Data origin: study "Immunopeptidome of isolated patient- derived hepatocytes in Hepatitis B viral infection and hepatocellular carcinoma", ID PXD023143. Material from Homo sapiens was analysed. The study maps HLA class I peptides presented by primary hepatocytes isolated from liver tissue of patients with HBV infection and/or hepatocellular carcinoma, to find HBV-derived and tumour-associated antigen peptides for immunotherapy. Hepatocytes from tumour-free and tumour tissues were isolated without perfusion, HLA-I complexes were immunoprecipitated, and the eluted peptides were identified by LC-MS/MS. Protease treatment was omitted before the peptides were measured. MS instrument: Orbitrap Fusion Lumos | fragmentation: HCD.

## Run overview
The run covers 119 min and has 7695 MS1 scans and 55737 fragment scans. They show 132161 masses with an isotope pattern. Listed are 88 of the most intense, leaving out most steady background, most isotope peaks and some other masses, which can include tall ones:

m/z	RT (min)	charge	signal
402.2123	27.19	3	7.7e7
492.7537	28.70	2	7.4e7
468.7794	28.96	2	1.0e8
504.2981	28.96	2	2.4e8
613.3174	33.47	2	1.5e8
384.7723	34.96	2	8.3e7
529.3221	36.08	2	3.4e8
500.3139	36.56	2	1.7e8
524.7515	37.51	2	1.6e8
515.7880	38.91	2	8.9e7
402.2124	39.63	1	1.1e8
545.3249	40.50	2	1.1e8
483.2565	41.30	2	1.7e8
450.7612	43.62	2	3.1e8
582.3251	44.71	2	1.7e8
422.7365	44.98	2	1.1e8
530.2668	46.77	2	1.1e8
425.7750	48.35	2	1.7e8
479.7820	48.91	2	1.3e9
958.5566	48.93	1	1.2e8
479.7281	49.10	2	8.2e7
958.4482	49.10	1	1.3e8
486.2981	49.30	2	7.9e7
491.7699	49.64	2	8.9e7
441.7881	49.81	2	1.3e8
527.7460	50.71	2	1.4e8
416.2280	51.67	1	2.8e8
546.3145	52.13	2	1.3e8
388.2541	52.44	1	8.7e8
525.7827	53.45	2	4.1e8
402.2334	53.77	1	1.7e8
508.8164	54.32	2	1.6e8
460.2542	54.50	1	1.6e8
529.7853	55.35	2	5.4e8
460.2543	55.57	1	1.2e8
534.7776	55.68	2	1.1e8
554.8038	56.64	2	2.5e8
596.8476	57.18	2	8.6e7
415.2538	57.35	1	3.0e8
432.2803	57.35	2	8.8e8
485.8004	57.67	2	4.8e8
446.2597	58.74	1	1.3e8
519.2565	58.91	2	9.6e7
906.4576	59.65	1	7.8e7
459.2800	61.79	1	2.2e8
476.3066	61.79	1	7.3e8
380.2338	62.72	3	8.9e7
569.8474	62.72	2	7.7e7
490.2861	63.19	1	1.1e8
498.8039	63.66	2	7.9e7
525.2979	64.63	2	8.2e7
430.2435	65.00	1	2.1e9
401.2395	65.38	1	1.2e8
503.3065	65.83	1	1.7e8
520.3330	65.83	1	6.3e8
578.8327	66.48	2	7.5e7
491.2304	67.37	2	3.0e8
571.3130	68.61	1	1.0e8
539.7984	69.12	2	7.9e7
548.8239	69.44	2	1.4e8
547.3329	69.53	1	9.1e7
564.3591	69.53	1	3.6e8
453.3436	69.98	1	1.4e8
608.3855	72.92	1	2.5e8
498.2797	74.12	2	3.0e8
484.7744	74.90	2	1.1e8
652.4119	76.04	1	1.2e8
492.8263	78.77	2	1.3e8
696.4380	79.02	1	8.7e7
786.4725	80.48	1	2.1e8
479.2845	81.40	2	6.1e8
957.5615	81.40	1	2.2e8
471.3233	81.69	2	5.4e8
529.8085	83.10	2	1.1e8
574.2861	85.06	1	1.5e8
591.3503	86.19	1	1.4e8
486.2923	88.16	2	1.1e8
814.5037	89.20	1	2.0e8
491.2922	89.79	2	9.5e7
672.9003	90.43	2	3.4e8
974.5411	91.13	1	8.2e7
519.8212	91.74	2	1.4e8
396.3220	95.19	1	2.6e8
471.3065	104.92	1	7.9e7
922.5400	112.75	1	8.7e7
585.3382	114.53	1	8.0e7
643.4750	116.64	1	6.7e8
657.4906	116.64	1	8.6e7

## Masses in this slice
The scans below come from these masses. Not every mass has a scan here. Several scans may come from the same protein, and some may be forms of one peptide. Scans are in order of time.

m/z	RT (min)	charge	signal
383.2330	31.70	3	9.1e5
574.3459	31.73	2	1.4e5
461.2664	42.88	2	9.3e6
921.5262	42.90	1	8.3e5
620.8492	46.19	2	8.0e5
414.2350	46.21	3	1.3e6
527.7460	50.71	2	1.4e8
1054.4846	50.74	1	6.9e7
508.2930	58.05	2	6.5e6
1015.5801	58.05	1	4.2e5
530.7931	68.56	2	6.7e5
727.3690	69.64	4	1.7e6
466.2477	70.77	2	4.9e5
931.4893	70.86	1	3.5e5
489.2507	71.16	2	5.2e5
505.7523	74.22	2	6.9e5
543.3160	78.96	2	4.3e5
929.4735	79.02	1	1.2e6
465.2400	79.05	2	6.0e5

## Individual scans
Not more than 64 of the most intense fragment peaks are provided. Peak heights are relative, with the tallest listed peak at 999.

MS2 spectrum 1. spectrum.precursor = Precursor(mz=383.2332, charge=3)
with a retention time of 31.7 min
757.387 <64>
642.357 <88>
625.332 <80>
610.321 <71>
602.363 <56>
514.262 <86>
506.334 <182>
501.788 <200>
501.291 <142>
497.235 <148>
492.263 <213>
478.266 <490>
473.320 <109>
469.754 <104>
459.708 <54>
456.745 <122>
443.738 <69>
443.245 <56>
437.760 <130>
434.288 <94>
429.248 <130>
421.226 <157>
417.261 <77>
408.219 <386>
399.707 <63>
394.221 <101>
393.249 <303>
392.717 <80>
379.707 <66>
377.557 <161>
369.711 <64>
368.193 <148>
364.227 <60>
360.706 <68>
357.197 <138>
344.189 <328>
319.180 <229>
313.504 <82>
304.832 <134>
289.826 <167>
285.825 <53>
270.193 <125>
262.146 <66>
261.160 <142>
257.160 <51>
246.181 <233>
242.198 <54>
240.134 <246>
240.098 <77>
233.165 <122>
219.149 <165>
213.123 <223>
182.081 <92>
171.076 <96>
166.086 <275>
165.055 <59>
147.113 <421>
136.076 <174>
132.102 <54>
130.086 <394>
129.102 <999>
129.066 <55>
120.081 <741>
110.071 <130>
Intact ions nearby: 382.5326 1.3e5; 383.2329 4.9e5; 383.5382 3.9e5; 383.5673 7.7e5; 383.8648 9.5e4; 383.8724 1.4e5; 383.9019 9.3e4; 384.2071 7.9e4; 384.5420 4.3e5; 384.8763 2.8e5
Best candidate: KQQEKLFVK
Conf.: high
Protein: Proline-serine-threonine phosphatase-interacting protein 2 (PSTPIP2, Q9H939)
Peak annotations: 120.081 = b2-H2O²⁺, 129.102 = y1-H2O, 130.086 = y1-NH3, 147.113 = y1, 240.134 = b2-NH3, 246.181 = y2, 257.160 = b2, 368.193 = b3-NH3, 369.711 = b6-NH3²⁺, 377.557 = precursor-NH3³⁺, 393.249 = y3, 443.245 = b7-NH3²⁺, 497.235 = b4-NH3, 501.291 = b8²⁺, 501.788 = y8-NH3²⁺, 506.334 = y4, 514.262 = b4, 625.332 = b5-NH3, 642.357 = b5

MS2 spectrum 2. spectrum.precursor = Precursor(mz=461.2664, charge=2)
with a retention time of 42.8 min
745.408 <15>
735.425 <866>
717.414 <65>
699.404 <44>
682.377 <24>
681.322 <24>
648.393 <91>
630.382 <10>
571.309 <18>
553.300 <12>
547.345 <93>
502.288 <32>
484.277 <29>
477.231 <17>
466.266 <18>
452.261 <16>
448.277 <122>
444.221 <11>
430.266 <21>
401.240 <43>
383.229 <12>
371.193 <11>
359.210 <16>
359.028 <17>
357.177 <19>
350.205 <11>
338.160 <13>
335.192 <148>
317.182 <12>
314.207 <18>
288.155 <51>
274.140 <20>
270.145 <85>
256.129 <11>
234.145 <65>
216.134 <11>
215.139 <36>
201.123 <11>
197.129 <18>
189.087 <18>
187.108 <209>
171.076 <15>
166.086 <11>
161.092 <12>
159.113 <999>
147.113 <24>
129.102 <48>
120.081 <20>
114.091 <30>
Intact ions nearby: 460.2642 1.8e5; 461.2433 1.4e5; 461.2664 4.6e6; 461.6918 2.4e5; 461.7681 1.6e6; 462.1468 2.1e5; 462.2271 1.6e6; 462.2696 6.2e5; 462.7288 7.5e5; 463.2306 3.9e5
Best candidate: SVSTVLTSK
Conf.: high
Protein: Hemoglobin subunit alpha (HBA1, P69905) (or a close relative)
Peak annotations: 129.102 = y1-H2O, 147.113 = y1, 159.113 = a2, 161.092 = internal-ST-CO, 171.076 = internal-ST-H2O, 187.108 = b2, 189.087 = internal-ST, 197.129 = internal-LT-H2O, 201.123 = internal-TV, 215.139 = internal-LT, 216.134 = y2-H2O, 234.145 = y2, 256.129 = b3-H2O, 270.145 = internal-VST-H2O, 274.140 = b3, 288.155 = internal-VST, 314.207 = internal-TVL, 317.182 = y3-H2O, 335.192 = y3, 357.177 = b4-H2O, 359.210 = y7-H2O²⁺, 401.240 = internal-STVL, 430.266 = y4-H2O, 448.277 = y4, 452.261 = precursor-H2O²⁺, 547.345 = y5, 630.382 = y6-H2O, 648.393 = y6, 717.414 = y7-H2O, 735.425 = y7

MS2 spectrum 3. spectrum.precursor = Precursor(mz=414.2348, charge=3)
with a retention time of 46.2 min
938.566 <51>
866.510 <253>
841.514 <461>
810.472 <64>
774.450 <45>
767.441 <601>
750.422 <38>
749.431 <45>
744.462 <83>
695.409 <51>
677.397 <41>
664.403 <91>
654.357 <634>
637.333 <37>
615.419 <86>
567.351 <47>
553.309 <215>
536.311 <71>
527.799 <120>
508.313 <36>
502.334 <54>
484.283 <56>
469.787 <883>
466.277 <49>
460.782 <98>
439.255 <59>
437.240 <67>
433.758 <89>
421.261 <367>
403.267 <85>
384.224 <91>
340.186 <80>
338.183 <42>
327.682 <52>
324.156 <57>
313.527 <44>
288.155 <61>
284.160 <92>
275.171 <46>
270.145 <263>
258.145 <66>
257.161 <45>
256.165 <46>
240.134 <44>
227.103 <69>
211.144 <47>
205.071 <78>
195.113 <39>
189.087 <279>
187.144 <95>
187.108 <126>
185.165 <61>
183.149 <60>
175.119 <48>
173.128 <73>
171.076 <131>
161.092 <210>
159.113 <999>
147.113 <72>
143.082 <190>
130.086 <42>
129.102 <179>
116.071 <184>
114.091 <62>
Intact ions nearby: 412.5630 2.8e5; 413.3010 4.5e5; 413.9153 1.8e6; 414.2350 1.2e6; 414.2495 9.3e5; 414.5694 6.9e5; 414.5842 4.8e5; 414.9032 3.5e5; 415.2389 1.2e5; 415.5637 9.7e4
Against scan 2, the neutral mass is about 319.16 Da heavier. The peaks in common include that scan's b2. Shifted by that mass: scan 2's y1 to 466.277 (y3 here), y2 to 553.309 (y4 here), y3 to 654.357 (y5 here), y4 to 767.441 (y6 here), y5 to 866.510 (y7 here).
Best candidate: SVSTVLTSKYR
Conf.: high
Protein: Hemoglobin subunit alpha (HBA1, P69905) (or a close relative)
Peak annotations: 159.113 = a2, 175.119 = y1, 187.108 = b2, 270.145 = internal-VST-H2O, 288.155 = internal-VST, 327.682 = y5²⁺, 338.183 = y2, 384.224 = y6²⁺, 433.758 = y7²⁺, 466.277 = y3, 484.283 = y8²⁺, 527.799 = y9²⁺, 553.309 = y4, 637.333 = y5-NH3, 654.357 = y5, 749.431 = y6-H2O, 750.422 = y6-NH3, 767.441 = y6, 866.510 = y7
Likely co-fragmented peptide: STIPPELVKQK, 3+, precursor 413.92. Ions: 147.113 = y1, 189.087 = b2, 275.171 = y2, 403.267 = y3, 502.334 = y4, 615.419 = y5, 744.462 = y6, 841.514 = y7, 938.566 = y8

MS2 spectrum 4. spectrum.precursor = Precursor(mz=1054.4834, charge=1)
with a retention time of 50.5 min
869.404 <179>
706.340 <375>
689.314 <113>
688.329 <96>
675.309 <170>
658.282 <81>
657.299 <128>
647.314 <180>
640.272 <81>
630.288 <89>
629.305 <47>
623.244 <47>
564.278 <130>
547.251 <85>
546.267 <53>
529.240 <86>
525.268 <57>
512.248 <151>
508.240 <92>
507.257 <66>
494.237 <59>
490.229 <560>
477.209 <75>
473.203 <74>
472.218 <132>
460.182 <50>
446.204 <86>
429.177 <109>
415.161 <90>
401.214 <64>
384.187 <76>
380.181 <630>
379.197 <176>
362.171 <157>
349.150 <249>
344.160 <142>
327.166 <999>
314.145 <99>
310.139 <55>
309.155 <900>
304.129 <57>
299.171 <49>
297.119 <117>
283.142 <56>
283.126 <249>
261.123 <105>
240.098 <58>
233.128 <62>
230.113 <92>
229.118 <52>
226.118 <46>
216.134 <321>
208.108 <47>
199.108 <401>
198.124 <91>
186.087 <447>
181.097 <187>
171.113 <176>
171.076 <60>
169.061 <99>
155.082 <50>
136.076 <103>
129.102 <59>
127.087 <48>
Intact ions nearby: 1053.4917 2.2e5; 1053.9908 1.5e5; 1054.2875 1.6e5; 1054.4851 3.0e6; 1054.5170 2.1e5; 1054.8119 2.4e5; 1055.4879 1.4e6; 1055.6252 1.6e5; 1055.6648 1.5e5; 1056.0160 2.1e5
Best candidate: GQYPTQPTY
Conf.: high
Protein: DAZ-associated protein 2 (DAZAP2, Q15038)
Peak annotations: 136.076 = immonium Y, 186.087 = b2, 283.126 = y2, 309.155 = internal-PTQ-H2O, 327.166 = internal-PTQ, 349.150 = b3, 362.171 = y3-H2O, 380.181 = y3, 429.177 = b4-NH3, 446.204 = b4, 490.229 = y4-H2O, 508.240 = y4, 525.268 = internal-PTQPT, 529.240 = b5-H2O, 547.251 = b5, 647.314 = a6, 657.299 = b6-H2O, 658.282 = b6-NH3, 675.309 = b6, 688.329 = y6-H2O, 689.314 = y6-NH3, 706.340 = y6, 869.404 = y7

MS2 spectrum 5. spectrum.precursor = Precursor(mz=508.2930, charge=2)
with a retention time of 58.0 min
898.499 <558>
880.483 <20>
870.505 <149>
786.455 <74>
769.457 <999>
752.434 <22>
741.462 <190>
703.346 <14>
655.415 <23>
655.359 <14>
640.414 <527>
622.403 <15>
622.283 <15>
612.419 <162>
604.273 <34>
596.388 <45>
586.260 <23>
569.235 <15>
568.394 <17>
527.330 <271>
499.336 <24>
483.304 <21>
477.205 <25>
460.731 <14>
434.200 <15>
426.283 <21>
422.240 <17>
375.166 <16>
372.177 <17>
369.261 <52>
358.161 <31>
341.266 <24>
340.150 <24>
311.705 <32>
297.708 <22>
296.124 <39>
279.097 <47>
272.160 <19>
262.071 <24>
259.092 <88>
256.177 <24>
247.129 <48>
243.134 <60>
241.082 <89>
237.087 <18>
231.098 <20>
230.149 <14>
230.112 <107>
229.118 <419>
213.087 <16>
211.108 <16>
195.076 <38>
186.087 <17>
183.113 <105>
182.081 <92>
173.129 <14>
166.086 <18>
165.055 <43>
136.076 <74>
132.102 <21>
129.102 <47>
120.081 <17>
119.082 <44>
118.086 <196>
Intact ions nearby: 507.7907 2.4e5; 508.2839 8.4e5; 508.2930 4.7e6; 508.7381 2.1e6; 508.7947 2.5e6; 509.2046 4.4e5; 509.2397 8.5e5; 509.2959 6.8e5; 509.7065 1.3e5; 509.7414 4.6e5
Best candidate: RVIGTLEEV
Conf.: high
Protein: Ran GTPase-activating protein 1 (RANGAP1, P46060)
Peak annotations: 118.086 = y1, 229.118 = y2-H2O, 231.098 = internal-EE-CO, 241.082 = internal-EE-H2O, 243.134 = internal-LE, 247.129 = y2, 256.177 = b2, 259.092 = internal-EE, 272.160 = internal-IGT, 311.705 = b6-H2O²⁺, 341.266 = a3, 358.161 = y3-H2O, 369.261 = b3, 372.177 = internal-LEE, 426.283 = b4, 499.336 = a5, 527.330 = b5, 612.419 = a6, 622.403 = b6-H2O, 640.414 = b6, 741.462 = a7, 752.434 = b7-NH3, 769.457 = b7, 870.505 = a8, 880.483 = b8-H2O, 898.499 = b8

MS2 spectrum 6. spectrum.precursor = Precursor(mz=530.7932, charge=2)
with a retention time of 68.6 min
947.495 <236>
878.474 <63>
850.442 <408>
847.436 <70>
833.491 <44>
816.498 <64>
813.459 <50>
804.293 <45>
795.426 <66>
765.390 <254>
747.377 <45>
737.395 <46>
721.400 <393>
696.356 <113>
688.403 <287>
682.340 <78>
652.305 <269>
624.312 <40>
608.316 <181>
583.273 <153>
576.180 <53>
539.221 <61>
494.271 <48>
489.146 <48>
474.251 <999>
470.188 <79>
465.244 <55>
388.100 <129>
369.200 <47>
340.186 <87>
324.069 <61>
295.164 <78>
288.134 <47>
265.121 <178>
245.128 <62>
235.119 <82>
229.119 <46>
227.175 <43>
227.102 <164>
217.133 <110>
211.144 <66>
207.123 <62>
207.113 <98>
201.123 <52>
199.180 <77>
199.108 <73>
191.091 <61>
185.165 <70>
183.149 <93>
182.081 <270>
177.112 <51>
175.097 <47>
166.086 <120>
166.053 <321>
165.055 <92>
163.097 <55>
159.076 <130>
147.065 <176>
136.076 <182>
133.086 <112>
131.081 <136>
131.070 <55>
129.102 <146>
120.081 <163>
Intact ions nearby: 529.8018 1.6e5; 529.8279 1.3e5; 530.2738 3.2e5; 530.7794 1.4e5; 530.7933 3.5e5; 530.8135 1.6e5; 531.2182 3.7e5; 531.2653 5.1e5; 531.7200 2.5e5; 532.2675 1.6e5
Best candidate: LPELNTRAF
Conf.: high
Protein: snRNA-activating protein complex subunit 3 (SNAPC3, Q92966)
Peak annotations: 120.081 = immonium F, 166.086 = y1, 183.149 = a2, 211.144 = b2, 340.186 = b3, 465.244 = y8-H2O²⁺, 474.251 = y8²⁺, 494.271 = y4, 608.316 = y5, 721.400 = y6, 850.442 = y7, 878.474 = b8-NH3, 947.495 = y8

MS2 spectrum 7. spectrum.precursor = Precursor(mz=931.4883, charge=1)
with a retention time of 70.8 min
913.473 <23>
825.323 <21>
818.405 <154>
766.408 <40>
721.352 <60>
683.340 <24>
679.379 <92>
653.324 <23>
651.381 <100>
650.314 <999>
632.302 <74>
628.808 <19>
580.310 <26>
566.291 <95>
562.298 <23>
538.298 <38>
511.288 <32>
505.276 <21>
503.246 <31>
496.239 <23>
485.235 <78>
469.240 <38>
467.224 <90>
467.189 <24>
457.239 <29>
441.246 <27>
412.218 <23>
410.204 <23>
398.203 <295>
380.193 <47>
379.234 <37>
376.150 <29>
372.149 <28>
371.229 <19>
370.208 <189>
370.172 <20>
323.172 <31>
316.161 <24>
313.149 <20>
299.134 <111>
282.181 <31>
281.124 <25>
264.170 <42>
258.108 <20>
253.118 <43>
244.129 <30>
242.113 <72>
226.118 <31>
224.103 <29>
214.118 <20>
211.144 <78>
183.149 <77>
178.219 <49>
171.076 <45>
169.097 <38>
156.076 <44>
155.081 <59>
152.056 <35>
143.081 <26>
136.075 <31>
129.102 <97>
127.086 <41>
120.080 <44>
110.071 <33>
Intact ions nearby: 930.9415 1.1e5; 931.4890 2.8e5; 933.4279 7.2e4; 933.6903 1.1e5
Best candidate: IPAPGSGVSF
Conf.: high
Protein: Serine/threonine-protein kinase D2 (PRKD2, Q9BZL6)
Peak annotations: 120.080 = immonium F, 127.086 = internal-PG-CO, 155.081 = internal-PG, 169.097 = internal-PA, 183.149 = a2, 211.144 = b2, 224.103 = internal-PGS-H2O, 226.118 = internal-APG, 242.113 = internal-PGS, 244.129 = internal-SGV, 253.118 = y2, 282.181 = b3, 299.134 = internal-PGSG, 313.149 = internal-APGS, 323.172 = internal-PAPG, 379.234 = b4, 398.203 = internal-PGSGV, 410.204 = internal-PAPGS, 467.224 = internal-PAPGSG, 485.235 = internal-PGSGVS, 496.239 = y5, 505.276 = b6-H2O, 562.298 = b7-H2O, 580.310 = b7, 632.302 = y7-H2O, 650.314 = y7, 651.381 = a8, 679.379 = b8, 721.352 = y8, 766.408 = b9, 818.405 = y9, 913.473 = precursor-H2O

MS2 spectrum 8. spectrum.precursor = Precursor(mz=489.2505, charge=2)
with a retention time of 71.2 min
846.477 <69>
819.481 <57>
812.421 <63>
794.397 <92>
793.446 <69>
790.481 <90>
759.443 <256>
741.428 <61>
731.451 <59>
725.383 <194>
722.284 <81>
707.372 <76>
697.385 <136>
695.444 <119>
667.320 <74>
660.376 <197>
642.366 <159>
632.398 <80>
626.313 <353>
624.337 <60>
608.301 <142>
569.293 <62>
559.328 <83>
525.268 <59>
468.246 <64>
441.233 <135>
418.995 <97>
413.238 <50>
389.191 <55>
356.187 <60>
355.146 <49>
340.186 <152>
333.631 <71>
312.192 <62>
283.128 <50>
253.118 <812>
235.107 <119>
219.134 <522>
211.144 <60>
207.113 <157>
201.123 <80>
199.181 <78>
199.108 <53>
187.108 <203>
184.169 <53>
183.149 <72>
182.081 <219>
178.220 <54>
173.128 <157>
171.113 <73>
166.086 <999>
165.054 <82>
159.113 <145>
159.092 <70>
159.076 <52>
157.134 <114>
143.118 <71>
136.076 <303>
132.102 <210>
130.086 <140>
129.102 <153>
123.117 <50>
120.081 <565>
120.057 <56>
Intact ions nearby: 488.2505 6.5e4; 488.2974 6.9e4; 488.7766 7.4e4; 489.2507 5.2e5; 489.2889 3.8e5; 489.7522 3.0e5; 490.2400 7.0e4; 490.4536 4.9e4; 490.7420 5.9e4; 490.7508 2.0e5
Best candidate: TPLEQGVSF
Conf.: high
Protein: SR-related and CTD-associated factor 8 (SCAF8, Q9UPN6)
Peak annotations: 120.081 = immonium F, 159.113 = internal-VS-CO, 166.086 = y1, 171.113 = a2, 183.149 = internal-PL-CO, 187.108 = internal-VS, 199.108 = b2, 211.144 = internal-PL, 235.107 = y2-H2O, 253.118 = y2, 312.192 = b3, 340.186 = internal-PLE, 413.238 = a4, 441.233 = b4, 468.246 = internal-PLEQ, 525.268 = internal-PLEQG, 569.293 = b5, 608.301 = b6-H2O, 624.337 = internal-PLEQGV, 626.313 = b6, 697.385 = a7, 707.372 = b7-H2O, 725.383 = b7, 794.397 = b8-H2O, 812.421 = b8

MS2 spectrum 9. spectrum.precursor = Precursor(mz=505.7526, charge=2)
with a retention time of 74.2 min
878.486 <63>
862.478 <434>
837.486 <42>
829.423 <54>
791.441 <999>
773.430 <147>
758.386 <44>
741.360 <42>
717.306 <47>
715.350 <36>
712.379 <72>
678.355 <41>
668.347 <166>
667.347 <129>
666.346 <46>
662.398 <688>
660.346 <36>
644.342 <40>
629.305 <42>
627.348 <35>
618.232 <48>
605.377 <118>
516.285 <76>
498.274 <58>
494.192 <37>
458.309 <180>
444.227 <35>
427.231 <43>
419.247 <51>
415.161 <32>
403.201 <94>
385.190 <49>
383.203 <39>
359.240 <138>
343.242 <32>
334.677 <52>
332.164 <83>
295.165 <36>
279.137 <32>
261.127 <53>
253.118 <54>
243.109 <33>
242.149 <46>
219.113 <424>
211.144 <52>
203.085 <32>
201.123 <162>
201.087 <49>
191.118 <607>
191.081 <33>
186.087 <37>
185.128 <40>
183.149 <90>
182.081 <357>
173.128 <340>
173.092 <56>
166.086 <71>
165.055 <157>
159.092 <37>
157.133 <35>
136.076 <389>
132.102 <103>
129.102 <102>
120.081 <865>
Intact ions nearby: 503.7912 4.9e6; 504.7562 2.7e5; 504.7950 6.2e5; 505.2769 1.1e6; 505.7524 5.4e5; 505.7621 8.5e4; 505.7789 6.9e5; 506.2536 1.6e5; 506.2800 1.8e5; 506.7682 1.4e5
Best candidate: SLMALQNAY
Conf.: high
Protein: Fatty acid synthase (FASN, P49327)
Peak annotations: 136.076 = immonium Y, 173.128 = a2, 182.081 = y1, 201.123 = b2, 253.118 = y2, 332.164 = b3, 385.190 = b4-H2O, 403.201 = b4, 427.231 = internal-ALQN, 444.227 = internal-MALQ, 498.274 = b5-H2O, 516.285 = b5, 644.342 = b6, 741.360 = b7-NH3, 758.386 = b7, 829.423 = b8
Likely co-fragmented peptide: FAEGFVRAL, 2+, precursor 505.28. Ions: 132.102 = y1, 219.113 = b2, 359.240 = y3, 458.309 = y4, 605.377 = y5, 662.398 = y6, 791.441 = y7, 862.478 = y8

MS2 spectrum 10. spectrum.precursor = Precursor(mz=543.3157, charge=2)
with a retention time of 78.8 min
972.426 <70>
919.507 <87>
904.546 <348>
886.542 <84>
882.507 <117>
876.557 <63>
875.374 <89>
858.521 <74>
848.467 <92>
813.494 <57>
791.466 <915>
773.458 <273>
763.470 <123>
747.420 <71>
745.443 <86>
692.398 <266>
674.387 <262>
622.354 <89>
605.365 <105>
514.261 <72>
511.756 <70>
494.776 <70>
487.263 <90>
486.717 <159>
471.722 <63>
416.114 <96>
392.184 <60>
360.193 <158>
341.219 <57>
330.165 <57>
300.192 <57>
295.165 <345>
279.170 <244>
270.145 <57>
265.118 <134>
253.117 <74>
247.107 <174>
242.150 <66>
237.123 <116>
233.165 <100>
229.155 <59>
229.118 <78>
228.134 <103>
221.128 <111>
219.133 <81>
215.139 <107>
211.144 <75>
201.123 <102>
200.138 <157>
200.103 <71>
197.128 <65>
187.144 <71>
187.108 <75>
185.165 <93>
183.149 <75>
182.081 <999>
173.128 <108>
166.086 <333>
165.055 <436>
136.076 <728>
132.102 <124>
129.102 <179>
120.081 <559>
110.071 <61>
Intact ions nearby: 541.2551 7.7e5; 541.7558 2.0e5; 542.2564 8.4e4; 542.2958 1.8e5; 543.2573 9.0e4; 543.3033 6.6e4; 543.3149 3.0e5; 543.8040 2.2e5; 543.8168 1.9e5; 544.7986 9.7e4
Best candidate: KLYSLSVLY
Conf.: high
Protein: Synaptobrevin homolog YKT6 (YKT6, O15498)
Peak annotations: 136.076 = immonium Y, 173.128 = internal-SL-CO, 182.081 = y1, 187.108 = internal-SV, 201.123 = internal-SL, 295.165 = y2, 300.192 = internal-LSV, 605.365 = b5, 674.387 = b6-H2O, 692.398 = b6, 763.470 = a7, 773.458 = b7-H2O, 791.466 = b7, 876.557 = a8, 886.542 = b8-H2O, 904.546 = b8

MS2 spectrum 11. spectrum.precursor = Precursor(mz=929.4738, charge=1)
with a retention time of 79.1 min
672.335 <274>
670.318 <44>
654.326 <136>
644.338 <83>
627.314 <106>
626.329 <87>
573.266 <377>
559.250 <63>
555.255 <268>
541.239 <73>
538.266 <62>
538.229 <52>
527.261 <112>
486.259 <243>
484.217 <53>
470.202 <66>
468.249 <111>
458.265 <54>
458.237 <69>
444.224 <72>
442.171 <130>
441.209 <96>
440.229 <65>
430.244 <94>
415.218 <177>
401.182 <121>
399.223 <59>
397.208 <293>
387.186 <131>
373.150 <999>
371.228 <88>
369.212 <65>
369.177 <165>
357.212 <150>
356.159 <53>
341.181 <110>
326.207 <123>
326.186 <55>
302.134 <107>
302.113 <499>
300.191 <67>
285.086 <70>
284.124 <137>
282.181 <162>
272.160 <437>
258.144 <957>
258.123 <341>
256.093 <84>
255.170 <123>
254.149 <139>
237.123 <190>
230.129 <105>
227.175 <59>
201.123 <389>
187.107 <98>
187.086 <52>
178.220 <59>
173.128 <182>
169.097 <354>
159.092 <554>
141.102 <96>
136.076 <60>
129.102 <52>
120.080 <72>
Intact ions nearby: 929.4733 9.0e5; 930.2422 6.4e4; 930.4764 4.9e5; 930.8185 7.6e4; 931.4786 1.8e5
Best candidate: SLAWDVPAA
Conf.: high
Protein: Fatty acid synthase (FASN, P49327)
Peak annotations: 159.092 = immonium W, 173.128 = a2, 201.123 = b2, 258.144 = y3, 272.160 = b3, 357.212 = y4, 373.150 = internal-AWD, 401.182 = internal-WDV, 430.244 = a4, 440.229 = b4-H2O, 458.237 = b4, 555.255 = b5-H2O, 573.266 = b5, 644.338 = a6, 654.326 = b6-H2O, 672.335 = b6

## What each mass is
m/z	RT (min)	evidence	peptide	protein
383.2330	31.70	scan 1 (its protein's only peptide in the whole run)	KQQEKLFVK	PSTPIP2 (rests on one peptide)
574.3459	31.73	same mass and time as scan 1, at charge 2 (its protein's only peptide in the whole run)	KQQEKLFVK	PSTPIP2 (rests on one peptide)
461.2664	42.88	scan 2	SVSTVLTSK	HBA1 (or a close relative)
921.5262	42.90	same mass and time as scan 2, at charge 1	SVSTVLTSK	HBA1 (or a close relative)
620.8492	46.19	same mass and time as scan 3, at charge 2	SVSTVLTSKYR	HBA1 (or a close relative)
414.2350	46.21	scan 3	SVSTVLTSKYR	HBA1 (or a close relative)
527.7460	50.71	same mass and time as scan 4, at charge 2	GQYPTQPTY	DAZAP2
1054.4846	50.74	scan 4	GQYPTQPTY	DAZAP2
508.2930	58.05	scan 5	RVIGTLEEV	RANGAP1
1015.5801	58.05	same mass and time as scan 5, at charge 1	RVIGTLEEV	RANGAP1
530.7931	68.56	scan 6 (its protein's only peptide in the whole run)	LPELNTRAF	SNAPC3 (rests on one peptide)
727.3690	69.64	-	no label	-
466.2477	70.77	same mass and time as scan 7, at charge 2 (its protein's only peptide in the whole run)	IPAPGSGVSF	PRKD2 (rests on one peptide)
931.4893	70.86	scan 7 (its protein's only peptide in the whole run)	IPAPGSGVSF	PRKD2 (rests on one peptide)
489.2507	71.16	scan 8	TPLEQGVSF	SCAF8
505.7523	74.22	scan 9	SLMALQNAY	FASN
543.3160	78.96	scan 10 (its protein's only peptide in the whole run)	KLYSLSVLY	YKT6 (rests on one peptide)
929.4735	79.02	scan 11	SLAWDVPAA	FASN
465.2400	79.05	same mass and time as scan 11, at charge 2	SLAWDVPAA	FASN

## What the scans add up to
- Scans 2 and 3: 2 peptides of Hemoglobin subunit alpha (HBA1, P69905). These scans cover residues 132-142 of its 142 residues.
- Scans 9 and 11: 2 peptides of Fatty acid synthase (FASN, P49327). These scans cover residues 164-172 and 839-847 of its 2511 residues.